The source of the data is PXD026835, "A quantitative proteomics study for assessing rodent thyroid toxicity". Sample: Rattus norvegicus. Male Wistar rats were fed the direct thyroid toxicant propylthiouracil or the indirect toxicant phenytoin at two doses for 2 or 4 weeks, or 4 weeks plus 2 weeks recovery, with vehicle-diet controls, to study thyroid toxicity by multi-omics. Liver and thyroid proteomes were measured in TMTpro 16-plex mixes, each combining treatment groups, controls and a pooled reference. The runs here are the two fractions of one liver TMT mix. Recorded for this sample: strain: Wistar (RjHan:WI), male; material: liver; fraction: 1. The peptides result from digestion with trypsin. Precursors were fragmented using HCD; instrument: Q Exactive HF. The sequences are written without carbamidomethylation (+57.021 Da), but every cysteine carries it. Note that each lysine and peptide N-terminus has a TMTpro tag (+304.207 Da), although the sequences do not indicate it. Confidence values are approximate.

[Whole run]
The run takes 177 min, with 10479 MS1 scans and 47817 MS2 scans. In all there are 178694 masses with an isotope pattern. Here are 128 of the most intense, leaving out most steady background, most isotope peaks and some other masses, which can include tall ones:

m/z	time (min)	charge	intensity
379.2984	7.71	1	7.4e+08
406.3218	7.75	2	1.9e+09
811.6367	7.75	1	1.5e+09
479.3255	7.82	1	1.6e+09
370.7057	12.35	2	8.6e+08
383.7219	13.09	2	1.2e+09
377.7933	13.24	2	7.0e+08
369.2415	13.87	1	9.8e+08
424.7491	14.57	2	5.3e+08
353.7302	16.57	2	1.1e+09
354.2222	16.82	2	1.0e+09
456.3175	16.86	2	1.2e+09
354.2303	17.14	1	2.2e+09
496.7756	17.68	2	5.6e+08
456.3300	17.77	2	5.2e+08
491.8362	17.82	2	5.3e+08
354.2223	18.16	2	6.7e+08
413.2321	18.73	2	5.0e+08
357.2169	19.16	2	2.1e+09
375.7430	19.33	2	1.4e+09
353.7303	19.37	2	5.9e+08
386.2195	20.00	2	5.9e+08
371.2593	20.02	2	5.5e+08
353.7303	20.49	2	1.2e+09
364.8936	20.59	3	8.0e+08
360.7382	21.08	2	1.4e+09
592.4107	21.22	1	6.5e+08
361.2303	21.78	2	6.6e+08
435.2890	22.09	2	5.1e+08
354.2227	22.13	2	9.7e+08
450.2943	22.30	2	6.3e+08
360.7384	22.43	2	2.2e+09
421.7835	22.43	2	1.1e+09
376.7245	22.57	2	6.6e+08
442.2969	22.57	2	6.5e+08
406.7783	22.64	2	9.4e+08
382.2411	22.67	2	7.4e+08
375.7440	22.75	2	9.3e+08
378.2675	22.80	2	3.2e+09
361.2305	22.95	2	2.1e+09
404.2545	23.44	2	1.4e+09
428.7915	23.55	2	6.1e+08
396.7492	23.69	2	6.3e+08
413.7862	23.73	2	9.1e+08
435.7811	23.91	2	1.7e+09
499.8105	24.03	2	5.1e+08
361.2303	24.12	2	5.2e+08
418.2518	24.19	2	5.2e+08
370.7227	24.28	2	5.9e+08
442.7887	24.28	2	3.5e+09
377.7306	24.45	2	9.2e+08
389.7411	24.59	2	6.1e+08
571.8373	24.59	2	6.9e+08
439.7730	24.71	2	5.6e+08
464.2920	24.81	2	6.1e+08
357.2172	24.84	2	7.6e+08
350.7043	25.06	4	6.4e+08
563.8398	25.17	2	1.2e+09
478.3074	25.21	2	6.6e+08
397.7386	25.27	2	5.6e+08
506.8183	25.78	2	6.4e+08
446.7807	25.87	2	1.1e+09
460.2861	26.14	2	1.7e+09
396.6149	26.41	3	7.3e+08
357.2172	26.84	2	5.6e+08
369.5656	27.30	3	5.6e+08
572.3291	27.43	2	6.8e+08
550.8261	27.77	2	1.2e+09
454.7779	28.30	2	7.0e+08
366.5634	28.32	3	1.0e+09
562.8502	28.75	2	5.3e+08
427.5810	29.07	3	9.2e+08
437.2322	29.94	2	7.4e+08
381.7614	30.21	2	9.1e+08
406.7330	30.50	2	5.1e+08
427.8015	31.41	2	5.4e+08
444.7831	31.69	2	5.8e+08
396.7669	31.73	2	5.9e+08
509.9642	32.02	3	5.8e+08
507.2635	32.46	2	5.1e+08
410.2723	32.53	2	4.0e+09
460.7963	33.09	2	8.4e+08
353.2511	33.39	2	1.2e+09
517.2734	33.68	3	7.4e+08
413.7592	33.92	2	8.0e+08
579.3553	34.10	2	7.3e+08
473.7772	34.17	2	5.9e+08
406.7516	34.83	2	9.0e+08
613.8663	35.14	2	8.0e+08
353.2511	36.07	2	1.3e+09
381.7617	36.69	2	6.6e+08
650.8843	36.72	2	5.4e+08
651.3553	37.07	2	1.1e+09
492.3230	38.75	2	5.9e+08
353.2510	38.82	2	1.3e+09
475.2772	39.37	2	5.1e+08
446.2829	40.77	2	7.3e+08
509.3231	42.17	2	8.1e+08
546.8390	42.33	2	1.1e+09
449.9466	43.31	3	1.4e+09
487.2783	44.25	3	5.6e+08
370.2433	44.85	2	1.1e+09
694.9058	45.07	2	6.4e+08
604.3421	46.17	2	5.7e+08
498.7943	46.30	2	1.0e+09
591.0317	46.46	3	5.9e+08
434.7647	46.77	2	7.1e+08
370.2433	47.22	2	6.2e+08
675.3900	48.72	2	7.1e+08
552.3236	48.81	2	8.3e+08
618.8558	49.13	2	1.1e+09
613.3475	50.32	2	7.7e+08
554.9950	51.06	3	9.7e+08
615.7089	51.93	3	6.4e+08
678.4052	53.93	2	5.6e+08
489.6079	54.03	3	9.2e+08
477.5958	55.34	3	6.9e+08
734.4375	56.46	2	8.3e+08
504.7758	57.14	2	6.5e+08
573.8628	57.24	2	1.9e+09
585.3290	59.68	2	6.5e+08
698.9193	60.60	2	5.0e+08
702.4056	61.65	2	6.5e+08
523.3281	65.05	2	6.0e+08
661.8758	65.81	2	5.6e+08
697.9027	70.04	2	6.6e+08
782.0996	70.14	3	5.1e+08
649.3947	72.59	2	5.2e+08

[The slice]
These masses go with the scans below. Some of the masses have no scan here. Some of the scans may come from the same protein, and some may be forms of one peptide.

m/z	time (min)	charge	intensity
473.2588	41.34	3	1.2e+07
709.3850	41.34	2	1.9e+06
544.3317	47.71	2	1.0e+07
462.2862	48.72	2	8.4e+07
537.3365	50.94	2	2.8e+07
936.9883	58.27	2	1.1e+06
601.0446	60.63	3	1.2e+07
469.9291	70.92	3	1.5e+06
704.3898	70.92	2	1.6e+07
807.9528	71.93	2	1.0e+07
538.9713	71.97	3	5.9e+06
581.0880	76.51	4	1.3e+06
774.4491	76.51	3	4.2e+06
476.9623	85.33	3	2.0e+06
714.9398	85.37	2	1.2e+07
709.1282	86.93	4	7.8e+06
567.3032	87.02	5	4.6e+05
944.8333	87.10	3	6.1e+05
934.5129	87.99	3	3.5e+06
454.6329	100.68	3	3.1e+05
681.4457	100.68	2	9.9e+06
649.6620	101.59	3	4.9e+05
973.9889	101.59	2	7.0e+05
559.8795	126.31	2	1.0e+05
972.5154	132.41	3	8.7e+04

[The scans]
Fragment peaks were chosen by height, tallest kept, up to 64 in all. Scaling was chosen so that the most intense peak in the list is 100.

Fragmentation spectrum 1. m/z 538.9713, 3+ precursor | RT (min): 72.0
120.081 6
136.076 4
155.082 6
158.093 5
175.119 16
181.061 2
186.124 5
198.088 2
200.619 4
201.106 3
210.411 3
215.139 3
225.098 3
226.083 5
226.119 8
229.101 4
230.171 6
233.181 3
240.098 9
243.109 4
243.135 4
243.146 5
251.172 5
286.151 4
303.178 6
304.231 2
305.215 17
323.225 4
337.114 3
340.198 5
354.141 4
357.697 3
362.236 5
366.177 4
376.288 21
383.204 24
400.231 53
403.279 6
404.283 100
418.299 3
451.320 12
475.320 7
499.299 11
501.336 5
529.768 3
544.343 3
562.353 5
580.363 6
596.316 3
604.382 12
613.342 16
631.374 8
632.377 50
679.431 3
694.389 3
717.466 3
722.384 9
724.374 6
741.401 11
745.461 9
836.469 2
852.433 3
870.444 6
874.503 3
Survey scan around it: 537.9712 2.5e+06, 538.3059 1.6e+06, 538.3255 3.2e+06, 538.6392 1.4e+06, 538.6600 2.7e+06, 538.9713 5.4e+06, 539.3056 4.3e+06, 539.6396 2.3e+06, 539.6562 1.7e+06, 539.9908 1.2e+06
Candidates, best first:
1. VPMLEQNVPGAR	0.99
Protein: Sulfotransferase 1B1 (Sult1b1, P52847)
Peak identities: 155.08 internal-PG; 158.09 y1-17; 175.12 y1; 200.62 y4(2+); 201.11 internal-PM-28; 215.14 internal-LE-28; 226.12 internal-PGA; 229.10 internal-PM; 243.11 internal-QN; 243.14 internal-LE; 286.15 y3-17; 303.18 y3; 305.22 cleaved tag; 376.29 a1; 383.20 y4-17; 400.23 y4; 404.28 b1; 499.30 y5; 501.34 b2; 596.32 y6-17; 604.38 a3; 613.34 y6; 632.38 b3; 717.47 a4; 724.37 y7-17; 741.40 y7; 745.46 b4; 852.43 y8-18; 870.44 y8; 874.50 b5

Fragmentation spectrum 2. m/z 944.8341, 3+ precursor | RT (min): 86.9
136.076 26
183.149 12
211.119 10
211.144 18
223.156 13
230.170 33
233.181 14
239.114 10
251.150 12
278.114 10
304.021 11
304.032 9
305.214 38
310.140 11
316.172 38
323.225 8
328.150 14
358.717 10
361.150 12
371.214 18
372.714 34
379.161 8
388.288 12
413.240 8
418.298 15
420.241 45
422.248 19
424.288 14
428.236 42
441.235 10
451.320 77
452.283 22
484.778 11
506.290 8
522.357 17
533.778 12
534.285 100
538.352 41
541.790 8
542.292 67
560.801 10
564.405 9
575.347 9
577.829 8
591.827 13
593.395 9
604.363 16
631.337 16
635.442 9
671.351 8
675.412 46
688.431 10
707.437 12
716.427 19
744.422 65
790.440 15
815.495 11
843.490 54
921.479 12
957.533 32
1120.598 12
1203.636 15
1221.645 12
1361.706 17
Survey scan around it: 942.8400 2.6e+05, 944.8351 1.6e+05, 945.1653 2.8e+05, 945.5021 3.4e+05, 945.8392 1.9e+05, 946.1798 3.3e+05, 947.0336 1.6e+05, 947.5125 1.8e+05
Candidates, best first:
1. DNPLVNYTHLPTEIMDHSK	0.99
Protein: Sulfotransferase 1B1 (Sult1b1, P52847)
Peak identities: 136.08 imm Y; 183.15 internal-PL-28; 211.12 internal-TH-28; 211.14 internal-PL; 223.16 internal-HL-28; 239.11 internal-TH; 251.15 internal-HL; 278.11 internal-NY; 305.21 cleaved tag; 310.14 internal-PTE-18; 328.15 internal-PTE; 361.15 internal-NYT-18; 379.16 internal-NYT; 420.24 b1; 441.24 internal-LPTE; 451.32 y1; 506.29 a2; 534.29 b2; 538.35 y2; 631.34 b3; 675.41 y3; 716.43 a4; 744.42 b4; 790.44 y4; 815.50 a5; 843.49 b5; 921.48 y5; 957.53 b6; 1120.60 b7; 1203.64 b8-18; 1221.65 b8; 1361.71 y9

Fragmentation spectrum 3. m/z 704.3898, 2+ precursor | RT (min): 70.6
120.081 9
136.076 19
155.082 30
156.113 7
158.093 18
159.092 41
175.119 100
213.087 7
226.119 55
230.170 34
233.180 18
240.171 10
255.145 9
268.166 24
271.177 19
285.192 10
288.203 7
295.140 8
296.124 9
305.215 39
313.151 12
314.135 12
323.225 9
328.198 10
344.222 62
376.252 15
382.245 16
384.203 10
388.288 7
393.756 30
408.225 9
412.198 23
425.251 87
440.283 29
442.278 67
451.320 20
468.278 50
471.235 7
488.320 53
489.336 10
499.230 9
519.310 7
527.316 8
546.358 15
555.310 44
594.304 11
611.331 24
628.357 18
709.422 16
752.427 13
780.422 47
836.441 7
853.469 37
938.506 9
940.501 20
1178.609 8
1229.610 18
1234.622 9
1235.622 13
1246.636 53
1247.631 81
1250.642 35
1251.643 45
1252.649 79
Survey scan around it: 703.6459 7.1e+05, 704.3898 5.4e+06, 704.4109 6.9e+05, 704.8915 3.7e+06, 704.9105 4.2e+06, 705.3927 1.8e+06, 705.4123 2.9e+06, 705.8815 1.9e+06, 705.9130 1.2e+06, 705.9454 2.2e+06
Candidates, best first:
1. YSPQWPGIR	0.99
Protein: 3-oxo-5-alpha-steroid 4-dehydrogenase 1 (Srd5a1, P24008)
Peak identities: 136.08 imm Y; 158.09 y1-17; 159.09 imm W; 175.12 y1; 268.17 internal-PGI; 271.18 y2-17; 288.20 y2; 295.14 internal-SPQ-18; 305.22 cleaved tag; 313.15 internal-SPQ; 328.20 y3-17; 412.20 internal-PQW; 425.25 y4-17; 440.28 a1; 442.28 y4; 468.28 b1; 499.23 internal-SPQW; 527.32 a2; 555.31 b2; 611.33 y5-17; 628.36 y5; 752.43 a4; 780.42 b4; 836.44 y7-17; 853.47 y7; 940.50 y8

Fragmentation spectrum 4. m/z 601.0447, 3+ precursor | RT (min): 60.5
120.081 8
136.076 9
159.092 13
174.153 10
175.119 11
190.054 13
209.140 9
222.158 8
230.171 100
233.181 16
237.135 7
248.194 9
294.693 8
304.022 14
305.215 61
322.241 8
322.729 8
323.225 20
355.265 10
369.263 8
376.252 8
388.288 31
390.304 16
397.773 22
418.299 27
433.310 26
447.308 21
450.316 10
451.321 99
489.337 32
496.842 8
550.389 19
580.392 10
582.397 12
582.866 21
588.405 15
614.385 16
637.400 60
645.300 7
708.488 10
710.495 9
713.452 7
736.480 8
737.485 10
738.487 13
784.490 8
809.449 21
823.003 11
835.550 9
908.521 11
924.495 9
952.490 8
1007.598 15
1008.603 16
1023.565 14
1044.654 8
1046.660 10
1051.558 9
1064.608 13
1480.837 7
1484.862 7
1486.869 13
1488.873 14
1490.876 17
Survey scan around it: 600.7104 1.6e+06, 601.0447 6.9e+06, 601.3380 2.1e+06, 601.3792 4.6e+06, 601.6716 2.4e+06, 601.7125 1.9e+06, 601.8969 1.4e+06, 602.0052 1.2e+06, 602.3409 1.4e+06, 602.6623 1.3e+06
Candidates, best first:
1. KGVVGDWK	0.99
Protein: Sulfotransferase 1B1 (Sult1b1, P52847)
Peak identities: 159.09 imm W; 305.22 cleaved tag; 369.26 b1(2+); 397.77 b2(2+); 433.31 y1-18; 447.31 b3(2+); 451.32 y1; 496.84 b4(2+); 582.87 b6(2+); 637.40 y2; 809.45 y4; 908.52 y5; 1064.61 y7

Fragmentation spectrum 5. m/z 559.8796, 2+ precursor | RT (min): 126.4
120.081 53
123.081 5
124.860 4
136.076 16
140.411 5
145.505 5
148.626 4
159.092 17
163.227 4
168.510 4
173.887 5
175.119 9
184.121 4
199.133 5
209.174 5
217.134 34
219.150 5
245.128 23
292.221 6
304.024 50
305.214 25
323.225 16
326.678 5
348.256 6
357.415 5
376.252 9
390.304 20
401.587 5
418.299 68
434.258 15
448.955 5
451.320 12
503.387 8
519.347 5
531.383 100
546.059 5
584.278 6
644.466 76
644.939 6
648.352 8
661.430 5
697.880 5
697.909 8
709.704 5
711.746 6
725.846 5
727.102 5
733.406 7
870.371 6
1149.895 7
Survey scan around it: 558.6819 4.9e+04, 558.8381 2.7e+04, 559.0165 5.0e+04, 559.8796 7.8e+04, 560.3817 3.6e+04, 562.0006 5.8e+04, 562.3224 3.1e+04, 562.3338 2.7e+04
Candidates, best first: none found

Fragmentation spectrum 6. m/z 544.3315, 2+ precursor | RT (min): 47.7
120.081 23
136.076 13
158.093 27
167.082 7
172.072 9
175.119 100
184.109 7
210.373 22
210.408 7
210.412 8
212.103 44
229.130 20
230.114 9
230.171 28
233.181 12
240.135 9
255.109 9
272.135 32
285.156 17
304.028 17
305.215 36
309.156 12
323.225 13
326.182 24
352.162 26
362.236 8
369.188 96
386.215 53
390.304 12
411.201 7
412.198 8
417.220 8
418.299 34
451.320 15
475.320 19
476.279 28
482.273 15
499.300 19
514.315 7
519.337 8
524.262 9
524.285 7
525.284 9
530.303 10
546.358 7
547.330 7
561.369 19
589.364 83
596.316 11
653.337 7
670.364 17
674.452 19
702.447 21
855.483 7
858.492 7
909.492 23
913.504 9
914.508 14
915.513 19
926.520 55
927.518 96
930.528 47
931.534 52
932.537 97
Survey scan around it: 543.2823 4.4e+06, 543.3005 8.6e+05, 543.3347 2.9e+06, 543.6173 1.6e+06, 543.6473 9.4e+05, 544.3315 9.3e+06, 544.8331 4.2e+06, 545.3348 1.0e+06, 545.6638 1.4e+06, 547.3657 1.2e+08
Candidates, best first:
1. LGNLPNR	0.95
Protein: 3-oxo-5-alpha-steroid 4-dehydrogenase 1 (Srd5a1, P24008)
Peak identities: 158.09 y1-17; 175.12 y1; 272.14 y2-17; 285.16 internal-GNL; 305.22 cleaved tag; 369.19 y3-17; 386.22 y3; 390.30 a1; 418.30 b1; 475.32 b2; 482.27 y4-17; 499.30 y4; 561.37 a3; 589.36 b3; 596.32 y5-17; 653.34 y6-17; 670.36 y6; 674.45 a4; 702.45 b4

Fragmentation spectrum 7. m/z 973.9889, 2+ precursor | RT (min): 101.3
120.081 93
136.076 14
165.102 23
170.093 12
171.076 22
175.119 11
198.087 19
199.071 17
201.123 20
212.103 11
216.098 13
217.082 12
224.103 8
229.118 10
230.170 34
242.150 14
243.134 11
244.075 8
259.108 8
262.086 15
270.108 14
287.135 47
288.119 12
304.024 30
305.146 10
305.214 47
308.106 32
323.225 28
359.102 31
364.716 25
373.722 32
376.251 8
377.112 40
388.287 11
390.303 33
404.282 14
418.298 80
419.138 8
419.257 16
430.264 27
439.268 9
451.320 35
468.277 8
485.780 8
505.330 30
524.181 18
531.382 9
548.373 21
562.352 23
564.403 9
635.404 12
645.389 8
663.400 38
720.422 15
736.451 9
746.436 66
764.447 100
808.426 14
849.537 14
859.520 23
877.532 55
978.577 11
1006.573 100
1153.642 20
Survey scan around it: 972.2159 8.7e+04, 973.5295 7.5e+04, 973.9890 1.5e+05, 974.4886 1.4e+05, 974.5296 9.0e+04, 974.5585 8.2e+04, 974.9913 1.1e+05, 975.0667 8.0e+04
Candidates, best first:
1. LSGTTLEFCTDIQSA	0.99
Protein: Sulfotransferase 1B1 (Sult1b1, P52847)
Peak identities: 120.08 imm F; 198.09 internal-QS-18; 199.07 internal-TD-18; 201.12 internal-DI-28; 216.10 internal-QS; 217.08 internal-TD; 229.12 internal-DI; 242.15 internal-IQ; 243.13 internal-LE; 244.08 internal-CT-18; 262.09 internal-CT; 287.14 y3-18; 288.12 y3-17; 305.15 y3; 305.21 cleaved tag; 308.11 internal-FC; 359.10 internal-CTD-18; 377.11 internal-CTD; 390.30 a1; 418.30 b1; 505.33 b2; 524.18 internal-FCTD; 562.35 b3; 635.40 a4; 645.39 b4-18; 663.40 b4; 736.45 a5; 746.44 b5-18; 764.45 b5; 849.54 a6; 859.52 b6-18; 877.53 b6; 978.58 a7; 1006.57 b7; 1153.64 b8

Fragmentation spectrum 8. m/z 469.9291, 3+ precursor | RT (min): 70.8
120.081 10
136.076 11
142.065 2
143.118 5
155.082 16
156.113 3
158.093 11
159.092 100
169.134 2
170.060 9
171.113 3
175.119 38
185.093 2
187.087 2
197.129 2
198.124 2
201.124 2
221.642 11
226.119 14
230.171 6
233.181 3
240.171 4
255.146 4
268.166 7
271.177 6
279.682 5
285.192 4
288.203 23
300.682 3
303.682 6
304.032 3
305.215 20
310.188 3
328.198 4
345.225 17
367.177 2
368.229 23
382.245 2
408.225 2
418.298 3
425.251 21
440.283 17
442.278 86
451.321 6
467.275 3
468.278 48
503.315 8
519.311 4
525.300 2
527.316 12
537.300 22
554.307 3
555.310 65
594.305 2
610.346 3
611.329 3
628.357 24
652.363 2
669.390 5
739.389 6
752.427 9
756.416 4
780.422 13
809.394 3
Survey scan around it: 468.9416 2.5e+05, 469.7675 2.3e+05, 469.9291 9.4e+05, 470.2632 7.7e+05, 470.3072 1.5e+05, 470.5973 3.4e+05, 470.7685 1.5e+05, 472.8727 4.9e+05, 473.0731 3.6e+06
The same neutral mass as scan 3, in a different charge state and at about the same time. Shared peaks include that scan's b1, b2, b4, y1, y2, y4 and y5.
Candidates, best first:
1. YSPQWPGIR	0.99
Protein: 3-oxo-5-alpha-steroid 4-dehydrogenase 1 (Srd5a1, P24008)
Peak identities: 136.08 imm Y; 143.12 internal-GI-28; 155.08 internal-PG; 158.09 y1-17; 159.09 imm W; 171.11 internal-GI; 175.12 y1; 185.09 internal-SP; 198.12 internal-PQ-28; 221.64 y4(2+); 226.12 internal-PQ; 268.17 internal-PGI; 271.18 y2-17; 288.20 y2; 305.22 cleaved tag; 328.20 y3-17; 345.23 y3; 425.25 y4-17; 440.28 a1; 442.28 y4; 468.28 b1; 527.32 a2; 537.30 b2-18; 555.31 b2; 611.33 y5-17; 628.36 y5; 652.36 b3; 739.39 y6-17; 752.43 a4; 756.42 y6; 780.42 b4

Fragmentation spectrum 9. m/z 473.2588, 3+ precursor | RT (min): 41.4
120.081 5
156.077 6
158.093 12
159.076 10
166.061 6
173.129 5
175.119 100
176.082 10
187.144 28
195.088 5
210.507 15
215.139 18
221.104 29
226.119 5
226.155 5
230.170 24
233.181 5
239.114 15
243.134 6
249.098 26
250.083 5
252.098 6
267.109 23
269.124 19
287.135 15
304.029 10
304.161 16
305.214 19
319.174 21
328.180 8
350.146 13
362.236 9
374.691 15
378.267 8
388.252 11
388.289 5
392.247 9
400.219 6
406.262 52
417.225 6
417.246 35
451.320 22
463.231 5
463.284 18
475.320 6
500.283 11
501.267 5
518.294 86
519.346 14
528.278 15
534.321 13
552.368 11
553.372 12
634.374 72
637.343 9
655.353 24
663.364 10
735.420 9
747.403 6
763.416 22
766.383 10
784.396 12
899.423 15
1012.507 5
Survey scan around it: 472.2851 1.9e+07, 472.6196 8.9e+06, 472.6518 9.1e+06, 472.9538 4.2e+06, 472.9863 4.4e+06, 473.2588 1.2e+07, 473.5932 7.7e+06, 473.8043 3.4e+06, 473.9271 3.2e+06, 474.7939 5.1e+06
Candidates, best first:
1. TLDEHTLER	0.99
Protein: Sulfotransferase 1B1 (Sult1b1, P52847)
Peak identities: 158.09 y1-17; 175.12 y1; 187.14 internal-TL-28; 215.14 internal-TL; 221.10 internal-HT-18; 239.11 internal-HT; 243.13 internal-LE; 249.10 internal-EH-18; 267.11 internal-EH; 287.14 y2-17; 304.16 y2; 305.21 cleaved tag; 319.17 y5-18(2+); 328.18 y5(2+); 378.27 a1; 400.22 y3-17; 406.26 b1; 417.25 y3; 500.28 y4-18; 501.27 b6(2+); 518.29 y4; 519.35 b2; 634.37 b3; 637.34 y5-18; 655.35 y5; 735.42 a4; 763.42 b4; 766.38 y6-18; 784.40 y6; 899.42 y7; 1012.51 y8

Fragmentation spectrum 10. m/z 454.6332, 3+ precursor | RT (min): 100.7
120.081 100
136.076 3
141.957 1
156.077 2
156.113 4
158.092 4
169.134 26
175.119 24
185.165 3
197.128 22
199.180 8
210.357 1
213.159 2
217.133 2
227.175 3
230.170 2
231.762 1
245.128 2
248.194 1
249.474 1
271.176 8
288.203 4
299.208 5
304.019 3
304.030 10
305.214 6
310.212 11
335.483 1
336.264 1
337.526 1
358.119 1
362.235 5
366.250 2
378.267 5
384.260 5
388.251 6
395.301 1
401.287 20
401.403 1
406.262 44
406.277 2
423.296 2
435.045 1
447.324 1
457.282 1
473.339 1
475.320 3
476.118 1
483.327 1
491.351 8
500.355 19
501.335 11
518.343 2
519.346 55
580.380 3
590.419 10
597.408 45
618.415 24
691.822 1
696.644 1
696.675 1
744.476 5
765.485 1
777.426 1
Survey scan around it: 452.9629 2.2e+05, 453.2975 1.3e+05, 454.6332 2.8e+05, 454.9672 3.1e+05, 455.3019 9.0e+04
Candidates, best first:
1. TLVFPVLIR	0.99
Protein: 3-oxo-5-alpha-steroid 4-dehydrogenase 1 (Srd5a1, P24008)
Peak identities: 120.08 imm F; 158.09 y1-17; 169.13 internal-PV-28; 175.12 y1; 185.17 internal-LV-28; 197.13 internal-PV; 199.18 internal-LI-28; 213.16 internal-LV; 217.13 internal-FP-28; 227.18 internal-LI; 245.13 internal-FP; 271.18 y2-17; 288.20 y2; 299.21 y5(2+); 305.21 cleaved tag; 310.21 internal-PVL; 378.27 a1; 384.26 y3-17; 401.29 y3; 406.26 b1; 423.30 internal-PVLI; 457.28 internal-LVFP; 483.33 y4-17; 491.35 a2; 500.36 y4; 501.34 b2-18; 519.35 b2; 580.38 y5-17; 590.42 a3; 597.41 y5; 618.42 b3; 744.48 y6; 765.49 b4

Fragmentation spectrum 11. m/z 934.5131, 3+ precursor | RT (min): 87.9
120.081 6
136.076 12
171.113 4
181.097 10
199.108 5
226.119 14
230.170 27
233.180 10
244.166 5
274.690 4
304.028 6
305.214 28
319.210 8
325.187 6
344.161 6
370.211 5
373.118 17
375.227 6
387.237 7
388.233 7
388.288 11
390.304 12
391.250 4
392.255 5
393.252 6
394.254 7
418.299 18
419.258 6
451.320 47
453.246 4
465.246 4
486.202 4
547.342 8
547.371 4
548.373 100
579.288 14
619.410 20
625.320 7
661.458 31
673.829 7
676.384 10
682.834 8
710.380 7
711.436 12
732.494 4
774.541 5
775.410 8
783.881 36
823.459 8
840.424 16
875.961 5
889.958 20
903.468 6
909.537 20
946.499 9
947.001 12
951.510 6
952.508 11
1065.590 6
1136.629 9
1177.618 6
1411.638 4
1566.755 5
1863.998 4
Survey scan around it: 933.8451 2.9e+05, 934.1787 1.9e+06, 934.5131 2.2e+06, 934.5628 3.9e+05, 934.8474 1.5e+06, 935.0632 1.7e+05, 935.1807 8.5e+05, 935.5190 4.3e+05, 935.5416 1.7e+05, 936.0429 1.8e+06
Candidates, best first:
1. IEEFQSRPCDIVIPTYPK via the M+1 peak	0.99
Protein: Sulfotransferase 1B1 (Sult1b1, P52847)
Peak identities: 120.08 imm F; 136.08 imm Y; 171.11 internal-PT-28; 181.10 internal-PT-18; 199.11 internal-PT; 274.69 y2(2+); 305.21 cleaved tag; 373.12 internal-PCD; 390.30 a1; 418.30 b1; 451.32 y1; 486.20 internal-PCDI; 547.34 b2; 548.37 y2; 676.38 b3; 711.44 y3; 783.88 b10(2+); 823.46 b4; 840.42 b11(2+); 889.96 b12(2+); 909.54 y5; 946.50 b13(2+); 947.00 b13(2+) isotope; 951.51 b5; 952.51 b5 isotope; 1177.62 b7-17; 1566.76 b10

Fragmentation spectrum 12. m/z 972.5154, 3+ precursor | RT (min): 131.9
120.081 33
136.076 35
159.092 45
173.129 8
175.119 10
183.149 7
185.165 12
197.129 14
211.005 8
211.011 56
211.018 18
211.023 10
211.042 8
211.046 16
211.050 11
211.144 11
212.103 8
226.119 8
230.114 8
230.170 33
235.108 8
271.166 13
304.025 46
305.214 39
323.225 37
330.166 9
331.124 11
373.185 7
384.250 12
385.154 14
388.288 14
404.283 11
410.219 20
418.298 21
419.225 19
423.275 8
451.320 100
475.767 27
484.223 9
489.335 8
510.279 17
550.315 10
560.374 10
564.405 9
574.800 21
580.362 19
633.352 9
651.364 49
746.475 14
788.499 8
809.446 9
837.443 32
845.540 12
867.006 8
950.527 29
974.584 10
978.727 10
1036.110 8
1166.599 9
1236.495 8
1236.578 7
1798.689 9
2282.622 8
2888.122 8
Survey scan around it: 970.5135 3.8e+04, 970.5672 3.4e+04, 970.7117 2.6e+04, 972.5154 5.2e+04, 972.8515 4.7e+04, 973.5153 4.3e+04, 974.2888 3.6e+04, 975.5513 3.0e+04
Candidates, best first:
1. SGTTWLSEIVDMVLNDGNVEK	0.90
Protein: Sulfotransferase 1B1 (Sult1b1, P52847)
Peak identities: 159.09 imm W; 305.21 cleaved tag; 330.17 internal-LSE; 451.32 y1; 550.32 b3; 580.36 y2; 633.35 b4-18; 651.36 b4; 809.45 a5; 837.44 b5; 950.53 b6; 1166.60 b8

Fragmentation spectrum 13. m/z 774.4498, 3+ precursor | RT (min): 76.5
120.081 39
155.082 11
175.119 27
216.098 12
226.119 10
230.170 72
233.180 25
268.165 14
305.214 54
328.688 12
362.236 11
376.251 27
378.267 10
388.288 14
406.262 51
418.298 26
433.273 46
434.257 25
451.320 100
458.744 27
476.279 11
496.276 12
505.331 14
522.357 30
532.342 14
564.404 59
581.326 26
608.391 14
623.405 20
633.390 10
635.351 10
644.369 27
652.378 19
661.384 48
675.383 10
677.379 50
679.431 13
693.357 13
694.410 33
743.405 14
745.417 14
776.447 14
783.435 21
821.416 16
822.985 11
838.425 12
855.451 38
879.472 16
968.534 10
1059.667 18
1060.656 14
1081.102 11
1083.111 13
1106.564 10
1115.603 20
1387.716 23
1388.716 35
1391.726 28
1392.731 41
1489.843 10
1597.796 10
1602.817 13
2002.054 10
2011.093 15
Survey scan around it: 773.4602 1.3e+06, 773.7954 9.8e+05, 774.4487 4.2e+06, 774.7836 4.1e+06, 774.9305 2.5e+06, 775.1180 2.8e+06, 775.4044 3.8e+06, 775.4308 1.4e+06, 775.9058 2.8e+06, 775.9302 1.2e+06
Candidates, best first:
1. TVGDVNTDRPGLLDLK	0.99
Protein: Acyl-CoA-binding protein (Dbi, P11030)
Peak identities: 268.17 internal-PGL; 305.21 cleaved tag; 378.27 a1; 406.26 b1; 451.32 y1; 496.28 internal-PGLLD; 505.33 b2; 564.40 y2; 608.39 y8(2+); 677.38 b4; 679.43 y3; 776.45 b5; 822.99 y12(2+); 879.47 b14(2+); 1059.67 y7; 1106.56 b8

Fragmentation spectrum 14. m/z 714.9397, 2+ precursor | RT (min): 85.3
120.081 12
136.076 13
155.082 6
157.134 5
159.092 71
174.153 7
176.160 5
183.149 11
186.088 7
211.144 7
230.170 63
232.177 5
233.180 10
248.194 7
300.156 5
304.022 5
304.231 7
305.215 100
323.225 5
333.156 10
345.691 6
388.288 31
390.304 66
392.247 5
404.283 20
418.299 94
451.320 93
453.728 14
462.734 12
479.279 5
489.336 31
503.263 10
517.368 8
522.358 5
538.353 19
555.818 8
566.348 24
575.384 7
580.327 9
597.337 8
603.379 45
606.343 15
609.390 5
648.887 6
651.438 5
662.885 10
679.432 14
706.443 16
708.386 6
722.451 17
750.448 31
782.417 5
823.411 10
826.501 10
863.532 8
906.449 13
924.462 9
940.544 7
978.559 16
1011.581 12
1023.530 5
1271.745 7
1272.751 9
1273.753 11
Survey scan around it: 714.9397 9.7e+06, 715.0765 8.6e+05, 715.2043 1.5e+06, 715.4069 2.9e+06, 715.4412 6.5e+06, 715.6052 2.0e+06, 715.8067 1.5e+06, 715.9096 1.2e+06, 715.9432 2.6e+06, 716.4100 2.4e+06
Candidates, best first:
1. IANFLDK	0.99
Protein: Sulfotransferase 1B1 (Sult1b1, P52847)
Peak identities: 120.08 imm F; 186.09 internal-AN; 305.22 cleaved tag; 333.16 internal-ANF; 390.30 a1; 418.30 b1; 451.32 y1; 489.34 b2; 566.35 y2; 575.38 a3; 603.38 b3; 679.43 y3; 722.45 a4; 750.45 b4; 826.50 y4; 863.53 b5; 940.54 y5; 978.56 b6; 1011.58 y6

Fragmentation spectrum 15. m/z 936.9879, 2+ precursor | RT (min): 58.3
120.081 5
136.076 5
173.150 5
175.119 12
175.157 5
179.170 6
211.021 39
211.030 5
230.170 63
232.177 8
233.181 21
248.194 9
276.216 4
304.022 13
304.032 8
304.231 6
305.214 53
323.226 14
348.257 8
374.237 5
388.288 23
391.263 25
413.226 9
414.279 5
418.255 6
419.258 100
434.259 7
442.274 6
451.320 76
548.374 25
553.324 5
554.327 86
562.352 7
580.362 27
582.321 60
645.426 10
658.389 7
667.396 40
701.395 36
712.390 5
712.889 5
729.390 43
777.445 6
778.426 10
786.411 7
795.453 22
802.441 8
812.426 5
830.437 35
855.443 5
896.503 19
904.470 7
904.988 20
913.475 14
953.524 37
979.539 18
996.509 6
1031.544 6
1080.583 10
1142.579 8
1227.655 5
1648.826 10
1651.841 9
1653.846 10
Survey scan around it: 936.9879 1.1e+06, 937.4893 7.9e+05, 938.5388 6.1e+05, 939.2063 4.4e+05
Candidates, best first:
1. NYFTM[Oxidation]TQSEK	0.99
Protein: Sulfotransferase 1B1 (Sult1b1, P52847)
Peak identities: 120.08 imm F; 136.08 imm Y; 305.21 cleaved tag; 391.26 a1; 419.26 b1; 451.32 y1; 554.33 a2; 562.35 y2-18; 580.36 y2; 582.32 b2; 667.40 y3; 701.40 a3; 729.39 b3; 777.45 y4-18; 778.43 y4-17; 795.45 y4; 802.44 a4; 812.43 b4-18; 830.44 b4; 896.50 y5; 904.99 precursor-64(2+); 913.48 b5-64; 979.54 y6-64; 1080.58 y7-64; 1142.58 b7-64; 1227.66 y8-64

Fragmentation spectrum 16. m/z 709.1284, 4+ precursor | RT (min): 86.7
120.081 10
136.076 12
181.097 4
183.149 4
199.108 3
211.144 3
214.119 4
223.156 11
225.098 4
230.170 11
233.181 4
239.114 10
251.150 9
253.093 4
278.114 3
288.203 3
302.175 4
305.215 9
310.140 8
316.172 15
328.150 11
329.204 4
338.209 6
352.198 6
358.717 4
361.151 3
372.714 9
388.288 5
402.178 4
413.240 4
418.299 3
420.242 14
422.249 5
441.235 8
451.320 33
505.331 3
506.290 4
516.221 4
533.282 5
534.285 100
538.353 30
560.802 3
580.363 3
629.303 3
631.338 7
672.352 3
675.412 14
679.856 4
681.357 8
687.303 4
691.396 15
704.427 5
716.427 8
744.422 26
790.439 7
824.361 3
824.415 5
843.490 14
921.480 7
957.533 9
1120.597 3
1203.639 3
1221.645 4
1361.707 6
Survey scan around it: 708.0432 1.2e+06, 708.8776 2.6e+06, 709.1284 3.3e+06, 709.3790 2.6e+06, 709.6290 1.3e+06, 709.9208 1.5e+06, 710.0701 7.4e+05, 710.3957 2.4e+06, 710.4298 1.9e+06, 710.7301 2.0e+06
Candidates, best first:
1. DNPLVNYTHLPTEIMDHSK via the M+1 peak	0.99
Protein: Sulfotransferase 1B1 (Sult1b1, P52847)
Peak identities: 136.08 imm Y; 181.10 internal-PT-18; 183.15 internal-PL-28; 199.11 internal-PT; 211.14 internal-PL; 214.12 internal-VN; 223.16 internal-HL-28; 225.10 internal-HS; 239.11 internal-TH; 251.15 internal-HL; 253.09 internal-DH; 278.11 internal-NY; 305.22 cleaved tag; 310.14 internal-PTE-18; 328.15 internal-PTE; 329.20 y3-18(2+); 338.21 y3(2+); 352.20 internal-THL; 402.18 internal-YTH; 420.24 b1; 441.24 internal-LPTE; 451.32 y1; 506.29 a2; 516.22 internal-NYTH; 534.29 b2; 538.35 y2; 631.34 b3; 672.35 y9-18(2+); 675.41 y3; 679.86 b9(2+); 681.36 y9(2+); 687.30 internal-PTEIMD; 716.43 a4; 744.42 b4; 790.44 y4; 843.49 b5; 921.48 y5; 957.53 b6; 1120.60 b7; 1203.64 b8-18; 1221.65 b8; 1361.71 y9

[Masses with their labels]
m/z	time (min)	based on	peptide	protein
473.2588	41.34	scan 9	TLDEHTLER	Sult1b1
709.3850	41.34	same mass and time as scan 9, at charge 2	TLDEHTLER	Sult1b1
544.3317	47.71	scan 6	LGNLPNR	Srd5a1
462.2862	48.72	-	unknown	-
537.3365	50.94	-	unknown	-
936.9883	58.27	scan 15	NYFTM[Oxidation]TQSEK	Sult1b1
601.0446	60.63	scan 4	KGVVGDWK	Sult1b1
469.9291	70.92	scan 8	YSPQWPGIR	Srd5a1
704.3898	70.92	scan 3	YSPQWPGIR	Srd5a1
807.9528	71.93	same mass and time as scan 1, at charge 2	VPMLEQNVPGAR	Sult1b1
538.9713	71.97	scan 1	VPMLEQNVPGAR	Sult1b1
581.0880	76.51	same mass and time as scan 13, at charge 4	TVGDVNTDRPGLLDLK	Dbi
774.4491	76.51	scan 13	TVGDVNTDRPGLLDLK	Dbi
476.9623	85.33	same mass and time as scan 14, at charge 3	IANFLDK	Sult1b1
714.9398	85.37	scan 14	IANFLDK	Sult1b1
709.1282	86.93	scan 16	DNPLVNYTHLPTEIMDHSK via the M+1 peak	Sult1b1
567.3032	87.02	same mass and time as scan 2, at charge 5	DNPLVNYTHLPTEIMDHSK	Sult1b1
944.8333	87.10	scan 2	DNPLVNYTHLPTEIMDHSK	Sult1b1
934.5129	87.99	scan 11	IEEFQSRPCDIVIPTYPK via the M+1 peak	Sult1b1
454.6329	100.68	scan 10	TLVFPVLIR	Srd5a1
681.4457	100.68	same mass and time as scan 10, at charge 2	TLVFPVLIR	Srd5a1
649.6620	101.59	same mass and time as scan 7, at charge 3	LSGTTLEFCTDIQSA	Sult1b1
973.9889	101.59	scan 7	LSGTTLEFCTDIQSA	Sult1b1
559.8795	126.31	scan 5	unknown	-
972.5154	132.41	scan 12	SGTTWLSEIVDMVLNDGNVEK	Sult1b1

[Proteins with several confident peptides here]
- Scans 1, 2, 4, 7, 9, 11, 12, 14, 15 and 16: 9 peptides of Sulfotransferase 1B1 (Sult1b1, P52847). These scans cover residues 31-69, 79-90, 208-223, 235-253, 259-276 and 285-299 of its 299 residues.
- Scans 3, 6, 8 and 10: 3 peptides of 3-oxo-5-alpha-steroid 4-dehydrogenase 1 (Srd5a1, P24008). These scans cover residues 41-49, 79-85 and 99-107 of its 259 residues.